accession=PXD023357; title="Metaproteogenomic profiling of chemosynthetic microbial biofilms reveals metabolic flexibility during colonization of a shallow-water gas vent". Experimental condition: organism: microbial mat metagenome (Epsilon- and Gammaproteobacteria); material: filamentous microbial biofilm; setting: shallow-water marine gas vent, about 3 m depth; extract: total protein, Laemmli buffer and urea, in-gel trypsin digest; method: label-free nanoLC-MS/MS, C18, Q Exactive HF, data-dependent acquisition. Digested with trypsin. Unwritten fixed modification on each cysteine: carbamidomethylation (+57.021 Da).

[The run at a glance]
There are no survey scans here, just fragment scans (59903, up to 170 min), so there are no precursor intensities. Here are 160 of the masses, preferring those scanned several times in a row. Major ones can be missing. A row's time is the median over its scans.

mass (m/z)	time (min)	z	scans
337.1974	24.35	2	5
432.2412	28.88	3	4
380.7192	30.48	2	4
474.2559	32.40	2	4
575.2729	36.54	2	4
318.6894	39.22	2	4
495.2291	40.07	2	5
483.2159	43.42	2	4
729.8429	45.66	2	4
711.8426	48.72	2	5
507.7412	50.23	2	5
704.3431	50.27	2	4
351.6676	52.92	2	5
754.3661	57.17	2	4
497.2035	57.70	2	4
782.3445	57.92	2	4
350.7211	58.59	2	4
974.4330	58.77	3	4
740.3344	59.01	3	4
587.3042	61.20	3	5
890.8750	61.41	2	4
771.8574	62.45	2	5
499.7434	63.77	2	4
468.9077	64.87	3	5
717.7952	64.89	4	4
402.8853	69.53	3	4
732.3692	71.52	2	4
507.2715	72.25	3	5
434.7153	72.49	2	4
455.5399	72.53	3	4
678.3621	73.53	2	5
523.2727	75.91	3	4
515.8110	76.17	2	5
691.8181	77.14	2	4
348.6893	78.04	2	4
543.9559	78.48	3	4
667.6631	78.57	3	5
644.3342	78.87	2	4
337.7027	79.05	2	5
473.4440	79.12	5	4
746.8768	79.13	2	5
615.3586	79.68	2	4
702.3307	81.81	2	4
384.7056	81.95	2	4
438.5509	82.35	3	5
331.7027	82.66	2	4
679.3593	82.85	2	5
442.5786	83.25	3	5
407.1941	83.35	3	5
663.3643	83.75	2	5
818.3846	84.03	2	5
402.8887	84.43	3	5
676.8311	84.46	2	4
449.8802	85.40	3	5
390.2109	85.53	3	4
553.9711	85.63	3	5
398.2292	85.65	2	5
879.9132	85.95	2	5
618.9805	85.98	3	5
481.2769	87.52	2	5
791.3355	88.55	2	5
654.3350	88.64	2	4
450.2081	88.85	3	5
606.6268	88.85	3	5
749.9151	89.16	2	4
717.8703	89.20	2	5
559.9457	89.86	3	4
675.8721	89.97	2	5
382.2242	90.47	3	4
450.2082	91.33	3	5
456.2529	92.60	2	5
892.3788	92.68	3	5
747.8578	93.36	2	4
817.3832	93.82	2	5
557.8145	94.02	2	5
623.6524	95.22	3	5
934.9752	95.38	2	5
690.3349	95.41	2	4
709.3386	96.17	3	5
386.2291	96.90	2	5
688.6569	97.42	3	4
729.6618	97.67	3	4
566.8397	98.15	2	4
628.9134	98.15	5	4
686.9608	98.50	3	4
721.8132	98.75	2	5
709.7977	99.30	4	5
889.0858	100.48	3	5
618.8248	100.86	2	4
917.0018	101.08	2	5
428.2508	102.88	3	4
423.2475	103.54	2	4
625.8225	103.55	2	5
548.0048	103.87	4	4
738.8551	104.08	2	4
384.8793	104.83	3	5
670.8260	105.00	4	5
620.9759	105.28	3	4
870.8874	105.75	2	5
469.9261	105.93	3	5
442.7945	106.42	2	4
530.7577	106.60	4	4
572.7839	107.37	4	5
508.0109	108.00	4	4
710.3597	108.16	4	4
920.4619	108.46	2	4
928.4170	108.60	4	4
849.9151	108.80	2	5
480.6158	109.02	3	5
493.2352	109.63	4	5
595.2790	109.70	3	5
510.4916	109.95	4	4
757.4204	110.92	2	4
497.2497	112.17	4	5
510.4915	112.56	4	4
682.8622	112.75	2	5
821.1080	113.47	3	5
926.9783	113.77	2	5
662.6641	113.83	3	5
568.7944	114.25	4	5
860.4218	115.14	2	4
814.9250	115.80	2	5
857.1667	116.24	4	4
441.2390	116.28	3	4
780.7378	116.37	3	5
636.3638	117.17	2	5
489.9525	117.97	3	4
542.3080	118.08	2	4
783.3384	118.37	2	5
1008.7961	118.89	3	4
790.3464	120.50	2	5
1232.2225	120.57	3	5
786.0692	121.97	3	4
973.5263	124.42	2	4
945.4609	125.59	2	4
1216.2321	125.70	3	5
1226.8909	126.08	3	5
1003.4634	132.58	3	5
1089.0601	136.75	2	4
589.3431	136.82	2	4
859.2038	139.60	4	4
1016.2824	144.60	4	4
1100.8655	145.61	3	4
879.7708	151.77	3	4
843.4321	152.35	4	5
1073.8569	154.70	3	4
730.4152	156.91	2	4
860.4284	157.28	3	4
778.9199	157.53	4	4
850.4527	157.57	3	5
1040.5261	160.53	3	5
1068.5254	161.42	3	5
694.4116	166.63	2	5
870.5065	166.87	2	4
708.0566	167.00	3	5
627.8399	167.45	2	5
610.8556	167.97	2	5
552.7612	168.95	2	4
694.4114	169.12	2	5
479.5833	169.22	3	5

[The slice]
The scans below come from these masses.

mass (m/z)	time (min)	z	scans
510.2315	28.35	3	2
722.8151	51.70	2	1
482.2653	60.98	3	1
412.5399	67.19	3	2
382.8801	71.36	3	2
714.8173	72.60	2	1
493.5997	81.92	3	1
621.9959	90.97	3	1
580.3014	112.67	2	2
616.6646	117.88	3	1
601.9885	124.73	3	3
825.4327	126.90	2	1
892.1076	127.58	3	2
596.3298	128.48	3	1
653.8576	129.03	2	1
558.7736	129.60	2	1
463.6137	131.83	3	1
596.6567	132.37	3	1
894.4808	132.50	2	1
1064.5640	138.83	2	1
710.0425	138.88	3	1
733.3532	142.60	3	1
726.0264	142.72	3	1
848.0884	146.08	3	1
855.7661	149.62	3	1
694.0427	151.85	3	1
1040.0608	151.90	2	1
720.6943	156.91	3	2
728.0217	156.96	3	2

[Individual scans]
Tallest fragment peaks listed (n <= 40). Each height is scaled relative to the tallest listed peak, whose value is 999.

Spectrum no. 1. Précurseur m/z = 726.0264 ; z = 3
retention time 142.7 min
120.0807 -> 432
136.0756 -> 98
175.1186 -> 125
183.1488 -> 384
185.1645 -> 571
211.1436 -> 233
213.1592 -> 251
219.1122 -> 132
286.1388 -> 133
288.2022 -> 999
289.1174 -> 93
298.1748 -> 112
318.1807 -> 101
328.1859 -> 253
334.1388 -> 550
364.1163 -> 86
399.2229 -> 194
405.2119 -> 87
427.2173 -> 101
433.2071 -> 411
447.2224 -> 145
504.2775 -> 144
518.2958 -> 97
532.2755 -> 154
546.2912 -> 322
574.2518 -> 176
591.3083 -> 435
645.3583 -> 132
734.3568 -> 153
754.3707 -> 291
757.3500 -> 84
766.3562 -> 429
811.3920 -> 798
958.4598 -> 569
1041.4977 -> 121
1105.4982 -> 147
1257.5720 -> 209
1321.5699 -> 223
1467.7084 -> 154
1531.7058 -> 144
Ranking:
1. IVDAFVPLSEM[+15.9949]FGYSTDLR (firm, 99%)
Ions assigned:
F immonium	120.0807
Y immonium	136.0756
y1	175.1186
internal PL-CO	183.1488
a2	185.1645
internal PL	211.1436
b2	213.1592
internal AF	219.1122
internal VDA	286.1388
y2	288.2022
internal PLS	298.1748
internal AFV	318.1807
b3	328.1859
internal DAF	334.1388
internal SEM[+15.9949]	364.1163
b4	399.2229
internal PLSE	427.2173
internal VDAF	433.2071
y4	504.2775
a5	518.2958
b5	546.2912
internal PLSEM[+15.9949]	574.2518
y5	591.3083
b6	645.3583
y13-CH4SO^2	734.3568
y6	754.3707
y13-H2O^2	757.3500
y13^2	766.3562
y7	811.3920
y8	958.4598
y9-CH4SO	1041.4977
y9	1105.4982
y11-CH4SO	1257.5720
y11	1321.5699
y13-CH4SO	1467.7084
y13	1531.7058

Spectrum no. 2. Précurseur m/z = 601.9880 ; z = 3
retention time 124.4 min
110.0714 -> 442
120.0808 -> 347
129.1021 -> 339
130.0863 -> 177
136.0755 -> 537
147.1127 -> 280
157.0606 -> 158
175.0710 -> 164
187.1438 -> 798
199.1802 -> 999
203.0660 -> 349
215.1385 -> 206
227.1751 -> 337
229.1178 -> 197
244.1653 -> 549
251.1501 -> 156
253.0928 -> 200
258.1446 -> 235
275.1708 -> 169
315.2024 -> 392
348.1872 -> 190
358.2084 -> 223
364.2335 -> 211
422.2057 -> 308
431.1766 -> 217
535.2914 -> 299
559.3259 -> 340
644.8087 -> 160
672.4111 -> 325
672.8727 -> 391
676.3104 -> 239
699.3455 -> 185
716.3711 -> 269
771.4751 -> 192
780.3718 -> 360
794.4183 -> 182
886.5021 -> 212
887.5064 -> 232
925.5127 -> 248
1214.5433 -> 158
Ranking:
1. IILIHN[+0.9840]GYVNMIM[+15.9949]QK (good, 95%)
Ions assigned:
H immonium	110.0714
y1-H2O	129.1021
y1-NH3	130.0863
Y immonium	136.0755
y1	147.1127
a2	199.1802
b2	227.1751
internal IH	251.1501
internal HN[+0.9840]	253.0928
y2-NH3	258.1446
y2	275.1708
y3-CH4SO	358.2084
internal LIH	364.2335
y3	422.2057
y4	535.2914
y11^2	676.3104
y6-CH4SO	716.3711
y6	780.3718
b8	925.5127
y10	1214.5433

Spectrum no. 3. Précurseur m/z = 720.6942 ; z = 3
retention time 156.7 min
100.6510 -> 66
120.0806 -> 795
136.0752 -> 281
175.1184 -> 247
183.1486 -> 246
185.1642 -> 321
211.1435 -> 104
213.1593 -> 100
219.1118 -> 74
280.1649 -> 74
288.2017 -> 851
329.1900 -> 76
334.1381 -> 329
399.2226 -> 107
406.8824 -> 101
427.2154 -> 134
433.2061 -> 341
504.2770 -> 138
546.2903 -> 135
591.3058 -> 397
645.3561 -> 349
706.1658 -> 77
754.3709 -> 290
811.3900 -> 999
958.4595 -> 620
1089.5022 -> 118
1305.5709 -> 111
Compared with scan 1, the neutral mass is about 16.00 Da lighter. The peaks in common include scan 1's b6, y1, y2, y4, y5, y6, y7 and y8. Shifted by that mass: scan 1's y9 to 1089.5022, y11 to 1305.5709.
Ranking:
1. IVDAFVPLSEMFGYSTDLR (good, 85%)
Ions assigned:
F immonium	120.0806
Y immonium	136.0752
y1	175.1184
internal PL-CO	183.1486
a2	185.1642
internal PL	211.1435
b2	213.1593
internal AF	219.1118
y2	288.2017
internal DAF	334.1381
b4	399.2226
internal PLSE	427.2154
internal VDAF	433.2061
y4	504.2770
b5	546.2903
y5	591.3058
b6	645.3561
y6	754.3709
y7	811.3900
y8	958.4595
y9	1089.5022
y11	1305.5709

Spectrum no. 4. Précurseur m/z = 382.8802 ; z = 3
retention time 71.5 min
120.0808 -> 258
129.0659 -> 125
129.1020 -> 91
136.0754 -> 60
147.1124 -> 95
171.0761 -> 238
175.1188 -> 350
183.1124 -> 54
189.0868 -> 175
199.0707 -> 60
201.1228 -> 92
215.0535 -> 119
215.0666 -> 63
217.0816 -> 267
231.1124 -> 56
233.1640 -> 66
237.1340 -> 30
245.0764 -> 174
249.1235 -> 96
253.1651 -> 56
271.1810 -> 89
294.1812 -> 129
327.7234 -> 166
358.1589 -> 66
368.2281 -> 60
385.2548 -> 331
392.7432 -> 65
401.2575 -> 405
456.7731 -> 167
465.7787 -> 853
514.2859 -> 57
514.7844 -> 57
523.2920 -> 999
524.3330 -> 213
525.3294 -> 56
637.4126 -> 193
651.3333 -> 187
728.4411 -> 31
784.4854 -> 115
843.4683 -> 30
Ranking:
1. TDEFIRPIR (good, 90%)
2. TDEFIRPLR (speculative, 10%)
These differ only by I and L, which have the same mass.
Ions assigned for the leading candidate:
F immonium	120.0808
y1	175.1188
a2	189.0868
b2-H2O	199.0707
b2	217.0816
internal DE	245.0764
y4^2	271.1810
y5^2	327.7234
y3-NH3	368.2281
y3	385.2548
y6-NH3^2	392.7432
y6^2	401.2575
y7-H2O^2	456.7731
y7^2	465.7787
y8-H2O^2	514.2859
y8-H2O^2+i	514.7844
y8^2	523.2920
y4-NH3	524.3330
y5-NH3	637.4126
y6-NH3	784.4854

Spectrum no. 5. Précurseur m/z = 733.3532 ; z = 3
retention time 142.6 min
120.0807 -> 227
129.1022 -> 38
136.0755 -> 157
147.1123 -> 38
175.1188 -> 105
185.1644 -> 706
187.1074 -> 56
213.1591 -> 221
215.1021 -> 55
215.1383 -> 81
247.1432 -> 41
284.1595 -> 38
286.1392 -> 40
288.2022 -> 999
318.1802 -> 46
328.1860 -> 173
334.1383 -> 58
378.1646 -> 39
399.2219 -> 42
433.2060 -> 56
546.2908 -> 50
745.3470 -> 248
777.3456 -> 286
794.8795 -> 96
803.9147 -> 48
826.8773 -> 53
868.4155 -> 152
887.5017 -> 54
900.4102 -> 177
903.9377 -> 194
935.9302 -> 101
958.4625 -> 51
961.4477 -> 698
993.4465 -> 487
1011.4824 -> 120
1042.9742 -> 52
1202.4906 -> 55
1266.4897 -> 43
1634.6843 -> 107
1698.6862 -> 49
Against scan 1, the neutral mass is about 21.98 Da heavier. Recurring here: scan 1's b2, b3, b4, b5, y1, y2 and y8. Shifted by that mass, divided by the ion's charge: scan 1's y13^2 to 777.3456.
Ranking:
1. IVDAFVPLSEM[+15.9949]FGYSTDLR plus a sodium ion in place of a proton (+21.982 Da), site not determined (good, 85%)
Ions assigned:
F immonium	120.0807
Y immonium	136.0755
y1	175.1188
a2	185.1644
internal VD-CO	187.1074
b2	213.1591
internal VD	215.1021
internal FV	247.1432
internal VDA	286.1392
y2	288.2022
internal AFV	318.1802
b3	328.1860
internal DAF	334.1383
b4	399.2219
internal VDAF	433.2060
b5	546.2908
y13-CH4SO^2	745.3470
y13^2	777.3456
y14-CH4SO^2	794.8795
y14^2	826.8773
y15-CH4SO^2	868.4155
y15^2	900.4102
y16-CH4SO^2	903.9377
y16^2	935.9302
y8	958.4625
y17-CH4SO^2	961.4477
y17^2	993.4465
y18^2	1042.9742

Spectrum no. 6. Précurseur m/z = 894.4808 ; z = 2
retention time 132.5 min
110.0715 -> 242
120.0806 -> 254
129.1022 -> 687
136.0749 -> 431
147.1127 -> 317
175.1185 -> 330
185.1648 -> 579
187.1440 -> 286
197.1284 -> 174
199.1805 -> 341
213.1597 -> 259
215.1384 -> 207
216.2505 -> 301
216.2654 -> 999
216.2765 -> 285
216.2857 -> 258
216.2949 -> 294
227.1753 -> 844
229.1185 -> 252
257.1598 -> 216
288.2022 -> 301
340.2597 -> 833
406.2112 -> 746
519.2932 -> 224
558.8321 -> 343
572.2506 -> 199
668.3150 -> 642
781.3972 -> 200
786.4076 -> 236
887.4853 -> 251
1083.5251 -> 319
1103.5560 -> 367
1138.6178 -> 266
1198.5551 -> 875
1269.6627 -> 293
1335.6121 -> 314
Compared with scan 2, this peptide measures about 16.00 Da lighter. The peaks in common include that scan's b2 and y1. Shifted by that mass, divided by the ion's charge: scan 2's y3 to 406.2112, y4 to 519.2932, y10 to 1198.5551, y11^2 to 668.3150.
Ranking:
1. IILIHN[+0.9840]GYVNMIMQK (good, 95%)
Ions assigned:
H immonium	110.0715
y1-H2O	129.1022
Y immonium	136.0749
y1	147.1127
a2	199.1805
b2	227.1753
y2-H2O	257.1598
b3	340.2597
y3	406.2112
y4	519.2932
y11^2	668.3150
y13^2	781.3972
y9	1083.5251
b10	1138.6178
y10	1198.5551
b11	1269.6627
y11	1335.6121

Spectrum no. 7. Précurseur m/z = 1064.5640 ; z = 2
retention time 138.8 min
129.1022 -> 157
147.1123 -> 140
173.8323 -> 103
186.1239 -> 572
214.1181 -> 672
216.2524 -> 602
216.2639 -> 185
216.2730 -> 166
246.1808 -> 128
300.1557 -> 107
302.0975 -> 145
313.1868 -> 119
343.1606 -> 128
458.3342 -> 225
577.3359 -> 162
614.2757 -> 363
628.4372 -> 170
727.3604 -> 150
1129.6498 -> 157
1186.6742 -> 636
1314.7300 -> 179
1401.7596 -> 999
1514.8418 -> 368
Ranking:
1. NVVDDALSQGGESIDAVLVVK (firm, 99%)
Ions assigned:
y1-H2O	129.1022
y1	147.1123
a2	186.1239
b2	214.1181
y2	246.1808
internal DAL	300.1557
internal DDA	302.0975
b3	313.1868
y4	458.3342
b6	614.2757
y6	628.4372
b7	727.3604
y11	1129.6498
y12	1186.6742
y13	1314.7300
y14	1401.7596
y15	1514.8418

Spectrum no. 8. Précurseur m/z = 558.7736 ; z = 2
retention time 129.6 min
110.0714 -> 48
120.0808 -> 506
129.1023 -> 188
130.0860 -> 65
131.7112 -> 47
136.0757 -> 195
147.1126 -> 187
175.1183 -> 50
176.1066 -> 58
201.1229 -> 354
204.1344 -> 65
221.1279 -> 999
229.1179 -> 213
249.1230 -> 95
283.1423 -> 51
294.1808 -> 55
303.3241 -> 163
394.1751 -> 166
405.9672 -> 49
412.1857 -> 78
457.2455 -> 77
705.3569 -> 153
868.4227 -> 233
Ranking:
1. TFYTFYFK (firm, 98%)
Ions assigned:
F immonium	120.0808
y1-H2O	129.1023
y1-NH3	130.0860
Y immonium	136.0757
y1	147.1126
a2	221.1279
b2	249.1230
y2	294.1808
b3-H2O	394.1751
b3	412.1857
y3	457.2455
y5	705.3569
y6	868.4227

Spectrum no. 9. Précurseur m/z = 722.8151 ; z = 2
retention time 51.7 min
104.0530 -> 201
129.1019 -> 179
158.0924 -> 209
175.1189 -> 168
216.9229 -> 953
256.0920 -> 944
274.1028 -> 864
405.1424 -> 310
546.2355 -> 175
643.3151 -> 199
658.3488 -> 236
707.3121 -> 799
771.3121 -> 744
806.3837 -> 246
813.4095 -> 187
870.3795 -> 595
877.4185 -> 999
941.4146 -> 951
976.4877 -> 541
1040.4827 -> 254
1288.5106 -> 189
Ranking:
1. DSAMVAVGM[+15.9949]GM[+15.9949]TSR (good, 90%)
Ions assigned:
M immonium	104.0530
y1-NH3	158.0924
y1	175.1189
b3-H2O	256.0920
b3	274.1028
b4	405.1424
y7-CH4SO	707.3121
y7	771.3121
y8-CH4SO	806.3837
y8	870.3795
y9-CH4SO	877.4185
y9	941.4146
y10-CH4SO	976.4877
y10	1040.4827

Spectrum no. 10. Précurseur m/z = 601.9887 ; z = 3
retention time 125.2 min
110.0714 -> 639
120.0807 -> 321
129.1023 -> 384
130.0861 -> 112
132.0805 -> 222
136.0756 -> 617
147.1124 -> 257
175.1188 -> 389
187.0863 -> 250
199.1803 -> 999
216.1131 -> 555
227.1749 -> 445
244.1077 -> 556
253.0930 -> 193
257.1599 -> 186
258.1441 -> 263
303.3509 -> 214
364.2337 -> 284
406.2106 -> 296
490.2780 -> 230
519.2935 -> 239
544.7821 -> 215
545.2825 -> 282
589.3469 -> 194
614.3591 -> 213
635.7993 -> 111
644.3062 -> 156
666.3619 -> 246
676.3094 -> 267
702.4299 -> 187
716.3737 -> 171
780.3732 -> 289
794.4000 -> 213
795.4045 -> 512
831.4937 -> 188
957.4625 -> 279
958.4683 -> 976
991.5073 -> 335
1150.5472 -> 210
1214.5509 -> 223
The same precursor as scan 2. A modification may sit on another residue here, which would move the fragments between the two sites. The peaks in common include scan 2's b2, y1, y6, y10 and y11^2.
Ranking:
1. IILIHN[+0.9840]GYVNM[+15.9949]IMQK (good, 95%)
Ions assigned:
H immonium	110.0714
y1-H2O	129.1023
y1-NH3	130.0861
Y immonium	136.0756
y1	147.1124
a2	199.1803
b2	227.1749
y2-H2O	257.1599
y2-NH3	258.1441
internal LIH	364.2337
y3	406.2106
y4	519.2935
y11-CH4SO^2	644.3062
y11^2	676.3094
y6-CH4SO	716.3737
y6	780.3732
y10-CH4SO	1150.5472
y10	1214.5509

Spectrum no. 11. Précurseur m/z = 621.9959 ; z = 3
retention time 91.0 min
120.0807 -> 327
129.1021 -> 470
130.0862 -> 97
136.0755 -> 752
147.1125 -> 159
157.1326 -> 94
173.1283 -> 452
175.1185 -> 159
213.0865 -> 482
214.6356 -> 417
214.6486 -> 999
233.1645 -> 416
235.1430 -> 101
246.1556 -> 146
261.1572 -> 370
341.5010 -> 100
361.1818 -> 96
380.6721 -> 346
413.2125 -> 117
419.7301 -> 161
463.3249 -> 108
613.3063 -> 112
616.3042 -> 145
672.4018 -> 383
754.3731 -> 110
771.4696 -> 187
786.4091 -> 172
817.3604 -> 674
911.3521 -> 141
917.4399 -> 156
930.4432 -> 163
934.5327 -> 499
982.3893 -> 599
Ranking:
1. RLNDNM[+15.9949]GIYVANQVIK (good, 90%)
Ions assigned:
y1-H2O	129.1021
y1-NH3	130.0862
Y immonium	136.0755
y1	147.1125
b6^2	380.6721
internal VANQ	413.2125
b5	613.3063
y6	672.4018
y7	771.4696
b7	817.3604
b8	930.4432
y8	934.5327

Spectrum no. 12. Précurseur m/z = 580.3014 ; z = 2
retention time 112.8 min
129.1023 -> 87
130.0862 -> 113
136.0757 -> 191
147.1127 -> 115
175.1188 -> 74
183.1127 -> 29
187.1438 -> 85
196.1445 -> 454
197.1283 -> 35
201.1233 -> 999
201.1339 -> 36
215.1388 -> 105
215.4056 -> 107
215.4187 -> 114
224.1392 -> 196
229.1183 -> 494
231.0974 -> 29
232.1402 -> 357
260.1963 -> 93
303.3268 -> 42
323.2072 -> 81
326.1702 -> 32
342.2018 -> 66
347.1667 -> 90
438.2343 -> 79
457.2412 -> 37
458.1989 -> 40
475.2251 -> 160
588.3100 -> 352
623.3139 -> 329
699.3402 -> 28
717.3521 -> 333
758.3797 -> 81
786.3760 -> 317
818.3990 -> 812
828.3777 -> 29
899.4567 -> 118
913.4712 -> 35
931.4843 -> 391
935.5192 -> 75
Ranking:
1. DILTEIQDGR (firm, 99%)
Ions assigned:
y1	175.1188
internal LT-CO	187.1438
internal LT-H2O	197.1283
a2	201.1233
internal LT	215.1388
b2	229.1183
internal TE	231.0974
y2	232.1402
b3	342.2018
y3	347.1667
y8-H2O^2	457.2412
y4-NH3	458.1989
y4	475.2251
y5	588.3100
y6-H2O	699.3402
y6	717.3521
y7	818.3990
y8-H2O	913.4712
y8	931.4843

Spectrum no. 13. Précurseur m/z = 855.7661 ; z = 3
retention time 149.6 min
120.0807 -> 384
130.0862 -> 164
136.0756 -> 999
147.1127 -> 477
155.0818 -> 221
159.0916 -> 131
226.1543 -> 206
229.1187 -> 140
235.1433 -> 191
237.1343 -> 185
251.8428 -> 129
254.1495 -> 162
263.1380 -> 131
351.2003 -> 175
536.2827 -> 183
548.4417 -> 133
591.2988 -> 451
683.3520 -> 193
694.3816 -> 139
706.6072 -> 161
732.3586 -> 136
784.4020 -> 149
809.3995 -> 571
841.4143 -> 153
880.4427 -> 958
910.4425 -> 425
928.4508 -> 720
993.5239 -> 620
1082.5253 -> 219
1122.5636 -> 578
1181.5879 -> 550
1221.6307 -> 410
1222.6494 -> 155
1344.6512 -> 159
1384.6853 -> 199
Ranking:
1. HVAEVFTGSPGVYVELADTLEGFK (firm, 99%)
Ions assigned:
F immonium	120.0807
y1-NH3	130.0862
Y immonium	136.0756
y1	147.1127
internal PG	155.0818
internal EV	229.1187
internal VY-CO	235.1433
b2	237.1343
internal PGV	254.1495
internal VY	263.1380
y3	351.2003
b5	536.2827
b12^2	591.2988
b6	683.3520
y6	694.3816
b7	784.4020
y7	809.3995
b8	841.4143
y8	880.4427
b9-H2O	910.4425
b9	928.4508
y9	993.5239
b11	1082.5253
y10	1122.5636
b12	1181.5879
y11	1221.6307
b13	1344.6512
y12	1384.6853

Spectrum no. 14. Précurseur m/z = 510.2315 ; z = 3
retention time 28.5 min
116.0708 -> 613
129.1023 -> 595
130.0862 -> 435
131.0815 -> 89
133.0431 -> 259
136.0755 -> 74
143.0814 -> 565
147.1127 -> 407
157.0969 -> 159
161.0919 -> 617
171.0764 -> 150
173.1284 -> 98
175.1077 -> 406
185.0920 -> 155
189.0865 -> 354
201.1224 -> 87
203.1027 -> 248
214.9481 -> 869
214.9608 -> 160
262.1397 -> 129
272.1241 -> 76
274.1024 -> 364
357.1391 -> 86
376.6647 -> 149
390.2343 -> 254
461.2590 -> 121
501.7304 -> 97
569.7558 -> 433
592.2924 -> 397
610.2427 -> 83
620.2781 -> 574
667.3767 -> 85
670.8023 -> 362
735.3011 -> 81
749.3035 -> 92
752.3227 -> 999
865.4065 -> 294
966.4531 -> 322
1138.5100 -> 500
Ranking:
1. STTTGDTLCSDKDK (firm, 99%)
Ions assigned:
y1-H2O	129.1023
y1-NH3	130.0862
C(cam) immonium	133.0431
y1	147.1127
a2	161.0919
b2-H2O	171.0764
internal TT-CO	175.1077
internal TT-H2O	185.0920
b2	189.0865
internal TT	203.1027
y2	262.1397
b3-H2O	272.1241
internal TGD	274.1024
y6^2	376.6647
y3	390.2343
y10^2	569.7558
y5	592.2924
y11^2	620.2781
y12^2	670.8023
y6-NH3	735.3011
y6	752.3227
y7	865.4065
y8	966.4531
y10	1138.5100

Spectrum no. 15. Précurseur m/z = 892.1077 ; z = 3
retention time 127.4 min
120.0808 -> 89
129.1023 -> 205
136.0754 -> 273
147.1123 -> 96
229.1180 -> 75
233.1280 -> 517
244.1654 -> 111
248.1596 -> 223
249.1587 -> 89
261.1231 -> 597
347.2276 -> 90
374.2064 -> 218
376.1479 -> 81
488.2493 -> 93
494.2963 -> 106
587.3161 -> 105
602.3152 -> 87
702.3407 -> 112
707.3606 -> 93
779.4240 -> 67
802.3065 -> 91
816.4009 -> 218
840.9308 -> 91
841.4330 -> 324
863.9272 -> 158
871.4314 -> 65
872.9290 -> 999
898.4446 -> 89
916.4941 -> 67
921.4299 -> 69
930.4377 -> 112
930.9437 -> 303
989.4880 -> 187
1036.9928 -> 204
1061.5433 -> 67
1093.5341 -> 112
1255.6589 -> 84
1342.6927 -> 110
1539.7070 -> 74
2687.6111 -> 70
Ranking:
1. LDPYINVDPGTM[+15.9949]SPLEHGEVFVTK (fair, 80%)
2. IDPYINVDPGTM[+15.9949]SPLEHGEVFVTK (speculative, 20%)
These differ only by I and L, which have the same mass.
Ions assigned for the leading candidate:
F immonium	120.0808
y1-H2O	129.1023
Y immonium	136.0754
y1	147.1123
b2	229.1180
internal PY-CO	233.1280
y2	248.1596
internal PY	261.1231
y3	347.2276
internal PYI	374.2064
internal DPY	376.1479
internal PYIN	488.2493
y4	494.2963
internal PYINV	587.3161
b5	602.3152
internal PYINVD	702.3407
y7	779.4240
y16-CH4SO^2	840.9308
y16-H2O^2	863.9272
y16^2	872.9290
y17-CH4SO^2	898.4446
y8	916.4941
y17-H2O^2	921.4299
y17^2	930.4377
y19^2	1036.9928
y20-CH4SO^2	1061.5433
y20^2	1093.5341
y11	1255.6589
y12	1342.6927

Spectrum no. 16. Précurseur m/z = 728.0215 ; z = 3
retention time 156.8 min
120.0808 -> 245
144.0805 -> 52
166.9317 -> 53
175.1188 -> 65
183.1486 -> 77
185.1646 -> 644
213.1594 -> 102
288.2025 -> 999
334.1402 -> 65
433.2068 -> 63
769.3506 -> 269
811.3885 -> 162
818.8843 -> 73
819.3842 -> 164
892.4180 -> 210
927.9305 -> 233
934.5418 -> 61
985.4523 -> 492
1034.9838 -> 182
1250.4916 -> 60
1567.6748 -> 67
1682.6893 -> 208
Compared with scan 5, the neutral mass is about 16.00 Da lighter. Recurring here: that scan's b2, y1 and y2. Shifted by that mass, divided by the ion's charge: scan 5's y13^2 to 769.3506, y14^2 to 818.8843, y15^2 to 892.4180, y16^2 to 927.9305, y17^2 to 985.4523.
Ranking:
1. IVDAFVPLSEMFGYSTDLR with a sodium ion in place of a proton (+21.982 Da); the site is not settled (good, 90%)
Ions assigned:
F immonium	120.0808
y1	175.1188
a2	185.1646
b2	213.1594
y2	288.2025
internal DAF	334.1402
internal VDAF	433.2068
y13^2	769.3506
y7	811.3885
y14^2	818.8843
y15^2	892.4180
y16^2	927.9305
y17^2	985.4523
y18^2	1034.9838

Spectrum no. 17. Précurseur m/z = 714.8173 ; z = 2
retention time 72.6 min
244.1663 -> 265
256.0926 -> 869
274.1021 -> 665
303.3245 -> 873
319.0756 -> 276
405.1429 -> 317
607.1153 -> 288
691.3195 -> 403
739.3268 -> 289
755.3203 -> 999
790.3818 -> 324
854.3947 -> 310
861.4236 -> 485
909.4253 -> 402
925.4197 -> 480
Ranking:
1. DSAMVAVGM[+15.9949]GMTSR (tentative, 50%)
2. DSAMVAVGMGM[+15.9949]TSR (tentative, 40%)
Same sequence; the site is what is uncertain.
Ions assigned for the leading candidate:
b3-H2O	256.0926
b3	274.1021
b4	405.1429
y7-CH4SO	691.3195
y7	755.3203
y8-CH4SO	790.3818
y8	854.3947
y9-CH4SO	861.4236
y9	925.4197

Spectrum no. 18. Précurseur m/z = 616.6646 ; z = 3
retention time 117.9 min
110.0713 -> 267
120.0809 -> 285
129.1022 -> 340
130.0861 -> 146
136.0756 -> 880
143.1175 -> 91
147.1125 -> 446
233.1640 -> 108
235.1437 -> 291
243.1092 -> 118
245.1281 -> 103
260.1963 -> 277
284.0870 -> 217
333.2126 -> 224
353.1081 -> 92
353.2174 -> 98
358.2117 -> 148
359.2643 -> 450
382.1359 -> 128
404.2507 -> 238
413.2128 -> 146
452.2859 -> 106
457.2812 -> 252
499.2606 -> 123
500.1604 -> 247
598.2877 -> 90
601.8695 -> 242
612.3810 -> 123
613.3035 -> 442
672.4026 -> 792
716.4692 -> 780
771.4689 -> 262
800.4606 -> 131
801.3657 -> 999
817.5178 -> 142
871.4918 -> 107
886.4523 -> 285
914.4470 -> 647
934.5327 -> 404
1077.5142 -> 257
Compared with scan 11, this peptide measures about 15.99 Da lighter. Recurring here: that scan's b5, y1, y6, y7 and y8. Moved by the same mass: scan 11's b7 to 801.3657, b8 to 914.4470.
Ranking:
1. RLNDNMGIYVANQVIK (firm, 99%)
Ions assigned:
y1-H2O	129.1022
y1-NH3	130.0861
Y immonium	136.0756
y1	147.1125
internal NQ	243.1092
y2	260.1963
y3	359.2643
internal VANQ	413.2128
b4	499.2606
b5	613.3035
y6	672.4026
y7	771.4689
b7	801.3657
a8	886.4523
b8	914.4470
y8	934.5327
b9	1077.5142

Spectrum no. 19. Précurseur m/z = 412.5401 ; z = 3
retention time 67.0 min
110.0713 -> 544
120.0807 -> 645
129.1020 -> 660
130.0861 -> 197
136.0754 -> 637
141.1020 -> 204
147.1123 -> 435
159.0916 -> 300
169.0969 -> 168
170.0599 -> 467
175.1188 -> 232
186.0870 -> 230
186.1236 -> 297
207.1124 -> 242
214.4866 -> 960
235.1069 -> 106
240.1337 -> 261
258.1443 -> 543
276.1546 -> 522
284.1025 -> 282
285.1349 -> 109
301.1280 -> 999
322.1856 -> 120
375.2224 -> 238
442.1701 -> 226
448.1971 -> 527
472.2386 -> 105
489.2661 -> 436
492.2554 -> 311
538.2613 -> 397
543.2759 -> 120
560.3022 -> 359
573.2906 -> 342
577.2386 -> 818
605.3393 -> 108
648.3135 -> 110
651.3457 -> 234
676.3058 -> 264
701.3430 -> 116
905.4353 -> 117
Ranking:
1. YHFEVANVEK (firm, 99%)
Ions assigned:
H immonium	110.0713
F immonium	120.0807
y1-H2O	129.1020
y1-NH3	130.0861
Y immonium	136.0754
y1	147.1123
internal AN	186.0870
y2-H2O	258.1443
y2	276.1546
internal HF	285.1349
b2	301.1280
y3	375.2224
b3	448.1971
y4-NH3	472.2386
y4	489.2661
y5-NH3	543.2759
y5	560.3022
b4	577.2386
a5	648.3135
b5	676.3058

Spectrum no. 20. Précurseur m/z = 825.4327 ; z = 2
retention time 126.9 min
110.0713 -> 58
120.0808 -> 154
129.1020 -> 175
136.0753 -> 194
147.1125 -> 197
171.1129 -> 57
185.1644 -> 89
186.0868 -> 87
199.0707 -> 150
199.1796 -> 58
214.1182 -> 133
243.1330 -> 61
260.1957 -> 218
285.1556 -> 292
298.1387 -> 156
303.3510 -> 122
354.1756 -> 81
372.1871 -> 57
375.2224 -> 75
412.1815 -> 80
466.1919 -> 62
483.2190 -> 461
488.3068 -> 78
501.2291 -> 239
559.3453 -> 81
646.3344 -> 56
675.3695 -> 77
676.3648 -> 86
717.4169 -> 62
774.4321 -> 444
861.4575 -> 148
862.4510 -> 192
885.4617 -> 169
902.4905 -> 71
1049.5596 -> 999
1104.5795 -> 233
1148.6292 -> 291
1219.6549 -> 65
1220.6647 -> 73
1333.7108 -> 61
Ranking:
1. ESVNAVFQGSAADLIK selected as M+1 (firm, 98%)
Ions assigned:
F immonium	120.0808
y1-H2O	129.1020
y1	147.1125
internal AV	171.1129
internal NA	186.0868
b2-H2O	199.0707
internal VN	214.1182
y2	260.1957
internal VNA	285.1556
b3-H2O	298.1387
internal SVNA	372.1871
b4-H2O	412.1815
b5-H2O	483.2190
y4	488.3068
b5	501.2291
y5	559.3453
y7	717.4169
y8	774.4321
y9-NH3	885.4617
y9	902.4905
y10	1049.5596
y11	1148.6292
y12	1219.6549
y12+i	1220.6647
y13	1333.7108

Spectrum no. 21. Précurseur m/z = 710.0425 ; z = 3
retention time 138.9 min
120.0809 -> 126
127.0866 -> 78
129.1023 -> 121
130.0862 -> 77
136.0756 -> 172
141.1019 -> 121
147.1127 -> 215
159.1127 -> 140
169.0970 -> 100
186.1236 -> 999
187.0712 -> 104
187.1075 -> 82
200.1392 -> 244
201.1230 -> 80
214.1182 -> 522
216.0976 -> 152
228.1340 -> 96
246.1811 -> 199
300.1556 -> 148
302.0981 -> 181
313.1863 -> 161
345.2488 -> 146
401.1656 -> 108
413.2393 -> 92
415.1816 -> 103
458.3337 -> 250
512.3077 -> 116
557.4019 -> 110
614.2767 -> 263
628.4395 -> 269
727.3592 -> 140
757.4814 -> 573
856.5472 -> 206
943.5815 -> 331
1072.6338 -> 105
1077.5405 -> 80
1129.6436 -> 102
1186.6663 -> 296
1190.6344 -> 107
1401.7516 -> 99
Same neutral mass as scan 7, at another charge and at about the same time. Shared peaks include that scan's b7, y1, y2, y4, y6, y11, y12 and y14.
Ranking:
1. NVVDDALSQGGESIDAVLVVK (firm, 99%)
Ions assigned:
y1-H2O	129.1023
y1-NH3	130.0862
y1	147.1127
a2	186.1236
internal DA	187.0712
internal LS	201.1230
b2	214.1182
internal SQ	216.0976
y2	246.1811
internal DAL	300.1556
internal DDA	302.0981
b3	313.1863
y3	345.2488
internal VDDA	401.1656
internal DDAL	415.1816
y4	458.3337
y5	557.4019
b6	614.2767
y6	628.4395
b7	727.3592
y8	856.5472
y9	943.5815
y11	1129.6436
y12	1186.6663
y14	1401.7516

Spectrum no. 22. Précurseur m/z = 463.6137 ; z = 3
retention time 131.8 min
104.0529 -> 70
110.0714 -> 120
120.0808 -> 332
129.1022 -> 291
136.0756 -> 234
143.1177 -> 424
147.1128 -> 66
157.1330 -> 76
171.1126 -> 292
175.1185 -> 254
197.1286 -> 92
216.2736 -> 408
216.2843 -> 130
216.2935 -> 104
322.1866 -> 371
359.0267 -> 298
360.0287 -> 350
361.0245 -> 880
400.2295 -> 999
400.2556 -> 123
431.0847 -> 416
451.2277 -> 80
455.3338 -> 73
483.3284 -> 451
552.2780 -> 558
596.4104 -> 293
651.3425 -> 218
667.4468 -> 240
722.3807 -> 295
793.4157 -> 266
Ranking:
1. KVAAIIAAVTEFR (firm, 99%)
Ions assigned:
F immonium	120.0808
y1	175.1185
y2	322.1866
y3	451.2277
a5	455.3338
b5	483.3284
y4	552.2780
b6	596.4104
y5	651.3425
b7	667.4468
y6	722.3807
y7	793.4157

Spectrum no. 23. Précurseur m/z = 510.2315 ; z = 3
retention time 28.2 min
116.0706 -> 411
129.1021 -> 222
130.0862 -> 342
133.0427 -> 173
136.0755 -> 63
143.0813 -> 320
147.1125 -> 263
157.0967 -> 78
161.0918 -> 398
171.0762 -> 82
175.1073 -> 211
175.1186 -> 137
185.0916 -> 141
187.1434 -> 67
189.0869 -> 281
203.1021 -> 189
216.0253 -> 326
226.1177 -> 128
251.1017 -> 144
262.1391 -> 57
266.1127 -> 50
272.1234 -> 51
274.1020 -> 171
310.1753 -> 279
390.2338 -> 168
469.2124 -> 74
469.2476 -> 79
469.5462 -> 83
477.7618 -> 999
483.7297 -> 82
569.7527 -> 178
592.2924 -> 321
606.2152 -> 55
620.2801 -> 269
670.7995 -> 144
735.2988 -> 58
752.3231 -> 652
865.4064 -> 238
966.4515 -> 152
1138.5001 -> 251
The same precursor as scan 14 and at about the same time. Shared peaks include that scan's y5, y6, y7, y8, y10, y10^2, y11^2 and y12^2.
Ranking:
1. STTTGDTLCSDKDK (firm, 99%)
Ions assigned:
y1-H2O	129.1021
y1-NH3	130.0862
C(cam) immonium	133.0427
y1	147.1125
a2	161.0918
b2-H2O	171.0762
internal TT-CO	175.1073
internal TT-H2O	185.0916
b2	189.0869
internal TT	203.1021
y2	262.1391
b3-H2O	272.1234
internal TGD	274.1020
y3	390.2338
y8^2	483.7297
y10^2	569.7527
y5	592.2924
y11^2	620.2801
y12^2	670.7995
y6-NH3	735.2988
y6	752.3231
y7	865.4064
y8	966.4515
y10	1138.5001

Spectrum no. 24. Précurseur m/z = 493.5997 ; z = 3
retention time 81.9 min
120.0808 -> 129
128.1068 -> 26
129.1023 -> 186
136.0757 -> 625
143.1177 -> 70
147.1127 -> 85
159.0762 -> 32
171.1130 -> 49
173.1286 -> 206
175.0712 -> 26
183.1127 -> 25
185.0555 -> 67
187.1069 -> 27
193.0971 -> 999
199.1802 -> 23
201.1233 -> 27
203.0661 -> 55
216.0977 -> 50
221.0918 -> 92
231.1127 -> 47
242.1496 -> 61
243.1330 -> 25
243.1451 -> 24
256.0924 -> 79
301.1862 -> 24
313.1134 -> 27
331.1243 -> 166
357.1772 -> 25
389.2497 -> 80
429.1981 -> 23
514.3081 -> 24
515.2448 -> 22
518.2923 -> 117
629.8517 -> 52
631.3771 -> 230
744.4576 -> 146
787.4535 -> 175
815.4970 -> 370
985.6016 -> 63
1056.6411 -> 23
Ranking:
1. GYDSAGIAIIENKK (firm, 99%)
Ions assigned:
y1-H2O	129.1023
Y immonium	136.0757
internal GI-CO	143.1177
y1	147.1127
internal SA	159.0762
internal GI	171.1130
internal DS-CO	175.0712
internal DS-H2O	185.0555
a2	193.0971
internal DS	203.0661
internal SAG	216.0977
b2	221.0918
internal AGI	242.1496
internal IE	243.1330
internal NK	243.1451
internal DSAG	331.1243
internal IEN	357.1772
y3	389.2497
y4	518.2923
y12^2	629.8517
y5	631.3771
y6	744.4576
y7	815.4970
y9	985.6016
y10	1056.6411

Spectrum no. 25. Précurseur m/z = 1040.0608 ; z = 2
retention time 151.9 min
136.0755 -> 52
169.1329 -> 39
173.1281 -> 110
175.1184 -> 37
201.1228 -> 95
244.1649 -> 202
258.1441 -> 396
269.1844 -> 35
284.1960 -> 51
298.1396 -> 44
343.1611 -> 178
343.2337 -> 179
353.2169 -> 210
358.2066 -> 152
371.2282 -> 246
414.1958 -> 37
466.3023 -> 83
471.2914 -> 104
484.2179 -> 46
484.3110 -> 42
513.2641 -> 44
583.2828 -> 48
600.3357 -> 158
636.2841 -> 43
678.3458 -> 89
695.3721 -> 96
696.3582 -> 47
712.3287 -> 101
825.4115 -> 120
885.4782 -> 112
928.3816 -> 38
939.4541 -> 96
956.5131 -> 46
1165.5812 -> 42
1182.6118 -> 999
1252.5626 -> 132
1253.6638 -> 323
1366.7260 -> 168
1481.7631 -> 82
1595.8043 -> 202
Ranking:
1. SIGILNN[+0.9840]LAPEAWVEINPK (firm, 98%)
Ions assigned:
a2	173.1281
b2	201.1228
y2	244.1649
b3	258.1441
internal IGI	284.1960
internal APE	298.1396
internal LNN[+0.9840]	343.1611
a4	343.2337
b4-H2O	353.2169
y3	358.2066
b4	371.2282
internal NN[+0.9840]LA	414.1958
b5-H2O	466.3023
y4	471.2914
internal PEAW	484.2179
b5	484.3110
internal PEAWV	583.2828
y5	600.3357
b7-H2O	695.3721
b7-NH3	696.3582
internal PEAWVE	712.3287
y7	885.4782
y8	956.5131
y10-NH3	1165.5812
y10	1182.6118
y12	1366.7260
y13	1481.7631
y14	1595.8043

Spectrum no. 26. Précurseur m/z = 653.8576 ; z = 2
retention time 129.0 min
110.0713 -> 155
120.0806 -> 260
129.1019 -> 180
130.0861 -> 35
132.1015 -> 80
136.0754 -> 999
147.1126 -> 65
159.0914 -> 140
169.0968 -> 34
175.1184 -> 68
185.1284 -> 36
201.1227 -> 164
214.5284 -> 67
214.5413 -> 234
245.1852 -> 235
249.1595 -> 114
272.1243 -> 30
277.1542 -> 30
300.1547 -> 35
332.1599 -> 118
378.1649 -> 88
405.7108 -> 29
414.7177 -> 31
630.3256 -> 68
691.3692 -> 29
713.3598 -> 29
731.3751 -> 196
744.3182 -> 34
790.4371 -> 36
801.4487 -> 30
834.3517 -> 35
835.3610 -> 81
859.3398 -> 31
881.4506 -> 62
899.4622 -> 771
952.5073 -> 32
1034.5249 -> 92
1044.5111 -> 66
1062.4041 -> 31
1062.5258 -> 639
Ranking:
1. KVELCTPAYIL (firm, 99%)
Ions assigned:
y1	132.1015
Y immonium	136.0754
internal PA	169.0968
y2	245.1852
internal YI-CO	249.1595
internal YI	277.1542
internal PAY	332.1599
b7-H2O^2	405.7108
b7^2	414.7177
b5	630.3256
b6-H2O	713.3598
b6	731.3751
b8-H2O	881.4506
b8	899.4622
a9	1034.5249
b9-H2O	1044.5111
b9	1062.5258

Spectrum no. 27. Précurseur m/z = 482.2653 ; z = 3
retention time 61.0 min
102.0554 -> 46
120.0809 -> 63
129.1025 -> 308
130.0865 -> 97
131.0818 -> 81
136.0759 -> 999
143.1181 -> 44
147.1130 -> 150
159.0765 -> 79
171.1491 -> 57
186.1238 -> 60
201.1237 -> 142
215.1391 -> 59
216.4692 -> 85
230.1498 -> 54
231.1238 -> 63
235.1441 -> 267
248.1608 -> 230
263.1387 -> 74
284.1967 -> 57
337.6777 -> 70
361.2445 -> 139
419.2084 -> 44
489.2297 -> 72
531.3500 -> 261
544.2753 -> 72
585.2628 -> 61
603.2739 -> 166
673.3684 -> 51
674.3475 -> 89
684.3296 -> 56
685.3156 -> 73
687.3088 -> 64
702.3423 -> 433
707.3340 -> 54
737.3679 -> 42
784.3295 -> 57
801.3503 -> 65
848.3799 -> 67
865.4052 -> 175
Ranking:
1. KHEYENLGIITK (firm, 99%)
Ions assigned:
E immonium	102.0554
y1-H2O	129.1025
y1-NH3	130.0865
Y immonium	136.0759
y1	147.1130
internal IT	215.1391
y2-H2O	230.1498
y2	248.1608
internal LGI	284.1967
y3	361.2445
y5	531.3500
b5	687.3088
b6-NH3	784.3295
b6	801.3503

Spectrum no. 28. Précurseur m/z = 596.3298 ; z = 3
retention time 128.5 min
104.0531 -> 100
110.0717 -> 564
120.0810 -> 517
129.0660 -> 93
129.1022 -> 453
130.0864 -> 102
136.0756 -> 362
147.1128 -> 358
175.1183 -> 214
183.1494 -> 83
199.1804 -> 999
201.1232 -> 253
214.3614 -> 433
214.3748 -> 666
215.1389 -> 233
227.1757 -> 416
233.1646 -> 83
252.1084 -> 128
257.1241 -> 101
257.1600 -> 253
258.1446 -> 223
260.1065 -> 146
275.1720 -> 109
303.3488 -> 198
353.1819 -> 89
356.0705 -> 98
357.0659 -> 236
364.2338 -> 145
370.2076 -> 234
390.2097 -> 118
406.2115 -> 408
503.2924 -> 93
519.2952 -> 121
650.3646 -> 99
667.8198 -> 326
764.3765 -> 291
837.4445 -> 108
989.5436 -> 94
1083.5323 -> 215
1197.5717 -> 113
Compared with scan 6, this peptide measures about 0.98 Da lighter. Shared peaks include scan 6's b2, y1, y3, y4 and y9. Shifted by that mass, divided by the ion's charge: that scan's y10 to 1197.5717, y11^2 to 667.8198.
Ranking:
1. IILIHNGYVNMIMQK (firm, 99%)
Ions assigned:
M immonium	104.0531
H immonium	110.0717
y1-H2O	129.1022
y1-NH3	130.0864
Y immonium	136.0756
y1	147.1128
a2	199.1804
b2	227.1757
internal HN	252.1084
y2-H2O	257.1600
y2-NH3	258.1446
internal MQ	260.1065
y2	275.1720
internal LIH	364.2338
y3	406.2115
b9-H2O^2	503.2924
y4	519.2952
y11^2	667.8198
y6	764.3765
y14^2	837.4445
y9	1083.5323
y10	1197.5717

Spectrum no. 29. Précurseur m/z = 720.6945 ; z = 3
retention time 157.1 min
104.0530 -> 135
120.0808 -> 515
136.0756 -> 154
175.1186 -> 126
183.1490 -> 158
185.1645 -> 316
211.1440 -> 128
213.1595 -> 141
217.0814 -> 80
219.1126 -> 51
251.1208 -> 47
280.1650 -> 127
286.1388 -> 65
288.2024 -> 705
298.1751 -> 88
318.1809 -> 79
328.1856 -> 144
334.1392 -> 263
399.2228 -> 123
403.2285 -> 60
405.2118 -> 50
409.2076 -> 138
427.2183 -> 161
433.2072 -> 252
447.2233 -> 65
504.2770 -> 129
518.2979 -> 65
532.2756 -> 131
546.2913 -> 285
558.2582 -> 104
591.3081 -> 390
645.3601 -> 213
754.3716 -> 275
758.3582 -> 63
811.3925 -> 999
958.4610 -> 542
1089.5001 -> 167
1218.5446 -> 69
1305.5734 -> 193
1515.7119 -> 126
The same precursor as scan 3 and at about the same time. Recurring here: scan 3's y2, y4, y5, y6, y7, y8, y9 and y11.
Ranking:
1. IVDAFVPLSEMFGYSTDLR (firm, 99%)
Ions assigned:
M immonium	104.0530
F immonium	120.0808
Y immonium	136.0756
y1	175.1186
internal PL-CO	183.1490
a2	185.1645
internal PL	211.1440
b2	213.1595
internal SE	217.0814
internal AF	219.1126
internal PLS-H2O	280.1650
internal VDA	286.1388
y2	288.2024
internal PLS	298.1751
internal AFV	318.1809
b3	328.1856
internal DAF	334.1392
b4	399.2228
y3	403.2285
internal PLSE	427.2183
internal VDAF	433.2072
y4	504.2770
a5	518.2979
b5	546.2913
internal PLSEM	558.2582
y5	591.3081
b6	645.3601
y6	754.3716
y13^2	758.3582
y7	811.3925
y8	958.4610
y9	1089.5001
y10	1218.5446
y11	1305.5734
y13	1515.7119

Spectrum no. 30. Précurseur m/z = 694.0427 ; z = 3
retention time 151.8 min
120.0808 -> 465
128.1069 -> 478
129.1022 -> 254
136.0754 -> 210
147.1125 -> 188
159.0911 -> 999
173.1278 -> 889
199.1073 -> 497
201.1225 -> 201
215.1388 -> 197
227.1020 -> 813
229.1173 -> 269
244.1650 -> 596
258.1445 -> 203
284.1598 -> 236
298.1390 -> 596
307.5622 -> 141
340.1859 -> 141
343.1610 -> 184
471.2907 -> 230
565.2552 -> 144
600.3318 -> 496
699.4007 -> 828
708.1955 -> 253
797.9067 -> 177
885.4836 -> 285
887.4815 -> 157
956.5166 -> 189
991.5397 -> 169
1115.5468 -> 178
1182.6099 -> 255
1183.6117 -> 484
Ranking:
1. SIGILN[+0.9840]NLAPEAWVEINPK selected as M+1 (tentative, 50%)
2. SIGILNN[+0.9840]LAPEAWVEINPK selected as M+1 (tentative, 40%)
Ions assigned for the leading candidate:
y1-H2O	129.1022
y1	147.1125
W immonium	159.0911
a2	173.1278
internal PE-CO	199.1073
b2	201.1225
internal PE	227.1020
internal LN[+0.9840]	229.1173
y2	244.1650
b3	258.1445
internal APE	298.1390
internal LN[+0.9840]N	343.1610
y4	471.2907
y5	600.3318
y6	699.4007
y7	885.4836
y8	956.5166
y10	1182.6099
y10+i	1183.6117

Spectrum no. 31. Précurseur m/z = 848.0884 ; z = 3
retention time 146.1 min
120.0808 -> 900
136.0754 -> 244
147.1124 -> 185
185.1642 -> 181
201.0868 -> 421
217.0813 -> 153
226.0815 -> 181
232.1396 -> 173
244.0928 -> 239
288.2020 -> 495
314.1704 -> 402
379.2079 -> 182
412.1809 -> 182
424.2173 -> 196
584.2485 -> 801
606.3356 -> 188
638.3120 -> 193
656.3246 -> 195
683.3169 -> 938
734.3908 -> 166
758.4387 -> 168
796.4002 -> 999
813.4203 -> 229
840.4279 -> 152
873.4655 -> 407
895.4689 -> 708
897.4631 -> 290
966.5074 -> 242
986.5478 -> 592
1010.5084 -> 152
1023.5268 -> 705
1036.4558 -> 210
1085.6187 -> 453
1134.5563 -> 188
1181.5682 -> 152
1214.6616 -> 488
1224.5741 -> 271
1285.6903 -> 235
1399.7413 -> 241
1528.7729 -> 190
Ranking:
1. ESIVNELTTAFADQGAVIVCNYK (good, 90%)
Ions assigned:
F immonium	120.0808
Y immonium	136.0754
y1	147.1124
b2	217.0813
internal NE-H2O	226.0815
internal NE	244.0928
y3	424.2173
y4	584.2485
y5	683.3169
y6	796.4002
y7	895.4689
y8	966.5074
y9	1023.5268
y10-NH3	1134.5563

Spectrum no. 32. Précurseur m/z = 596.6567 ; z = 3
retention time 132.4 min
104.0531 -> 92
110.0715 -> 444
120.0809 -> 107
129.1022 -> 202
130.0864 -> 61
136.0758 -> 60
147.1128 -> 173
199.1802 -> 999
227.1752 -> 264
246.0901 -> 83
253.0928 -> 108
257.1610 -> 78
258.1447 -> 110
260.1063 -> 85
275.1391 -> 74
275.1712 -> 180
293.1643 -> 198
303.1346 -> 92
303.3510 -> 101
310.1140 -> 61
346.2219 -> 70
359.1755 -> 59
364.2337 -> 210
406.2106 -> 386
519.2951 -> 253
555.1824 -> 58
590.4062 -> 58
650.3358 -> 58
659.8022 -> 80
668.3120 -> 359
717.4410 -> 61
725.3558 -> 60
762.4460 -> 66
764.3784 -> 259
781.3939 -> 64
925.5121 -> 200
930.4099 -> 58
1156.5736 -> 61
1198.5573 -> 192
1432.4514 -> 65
Same neutral mass as scan 6, at another charge and at about the same time. Recurring here: that scan's b2, y1, y3, y4, y10, y11^2 and y13^2.
Ranking:
1. IILIHN[+0.9840]GYVNMIMQK (firm, 98%)
Ions assigned:
M immonium	104.0531
H immonium	110.0715
y1-H2O	129.1022
y1-NH3	130.0864
Y immonium	136.0758
y1	147.1128
a2	199.1802
b2	227.1752
internal NM	246.0901
internal HN[+0.9840]	253.0928
y2-H2O	257.1610
y2-NH3	258.1447
internal MQ	260.1063
y2	275.1712
internal HN[+0.9840]G	310.1140
internal NMI	359.1755
internal LIH	364.2337
y3	406.2106
y4	519.2951
b5	590.4062
y5	650.3358
y11-NH3^2	659.8022
y11^2	668.3120
b7	762.4460
y6	764.3784
y13^2	781.3939
b8	925.5121
y10	1198.5573

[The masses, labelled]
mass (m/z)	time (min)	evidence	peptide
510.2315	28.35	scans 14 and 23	STTTGDTLCSDKDK
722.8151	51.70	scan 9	DSAMVAVGM[+15.9949]GM[+15.9949]TSR
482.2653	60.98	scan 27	KHEYENLGIITK
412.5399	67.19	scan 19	YHFEVANVEK
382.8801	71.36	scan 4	TDEFIRPIR
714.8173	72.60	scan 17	DSAMVAVGM[+15.9949]GMTSR (site uncertain)
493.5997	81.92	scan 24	GYDSAGIAIIENKK
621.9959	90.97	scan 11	RLNDNM[+15.9949]GIYVANQVIK
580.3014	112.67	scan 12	DILTEIQDGR
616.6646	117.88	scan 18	RLNDNMGIYVANQVIK
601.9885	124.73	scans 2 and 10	IILIHN[+0.9840]GYVNMIM[+15.9949]QK
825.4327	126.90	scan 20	ESVNAVFQGSAADLIK selected as M+1
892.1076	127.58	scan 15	LDPYINVDPGTM[+15.9949]SPLEHGEVFVTK (I or L uncertain)
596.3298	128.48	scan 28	IILIHNGYVNMIMQK
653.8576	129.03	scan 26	KVELCTPAYIL
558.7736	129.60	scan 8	TFYTFYFK
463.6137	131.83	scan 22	KVAAIIAAVTEFR
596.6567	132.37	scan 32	IILIHN[+0.9840]GYVNMIMQK
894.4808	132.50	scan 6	IILIHN[+0.9840]GYVNMIMQK
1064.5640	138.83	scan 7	NVVDDALSQGGESIDAVLVVK
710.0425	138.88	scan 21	NVVDDALSQGGESIDAVLVVK
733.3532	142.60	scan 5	IVDAFVPLSEM[+15.9949]FGYSTDLR, carrying a sodium ion in place of a proton (+21.982 Da) at an undetermined site
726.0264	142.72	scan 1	IVDAFVPLSEM[+15.9949]FGYSTDLR
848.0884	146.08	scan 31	ESIVNELTTAFADQGAVIVCNYK
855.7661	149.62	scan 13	HVAEVFTGSPGVYVELADTLEGFK
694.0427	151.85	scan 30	SIGILN[+0.9840]NLAPEAWVEINPK selected as M+1 (uncertain)
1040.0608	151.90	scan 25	SIGILNN[+0.9840]LAPEAWVEINPK
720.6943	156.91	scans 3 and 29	IVDAFVPLSEMFGYSTDLR
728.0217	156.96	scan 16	IVDAFVPLSEMFGYSTDLR with a sodium ion in place of a proton (+21.982 Da) (unlocalised)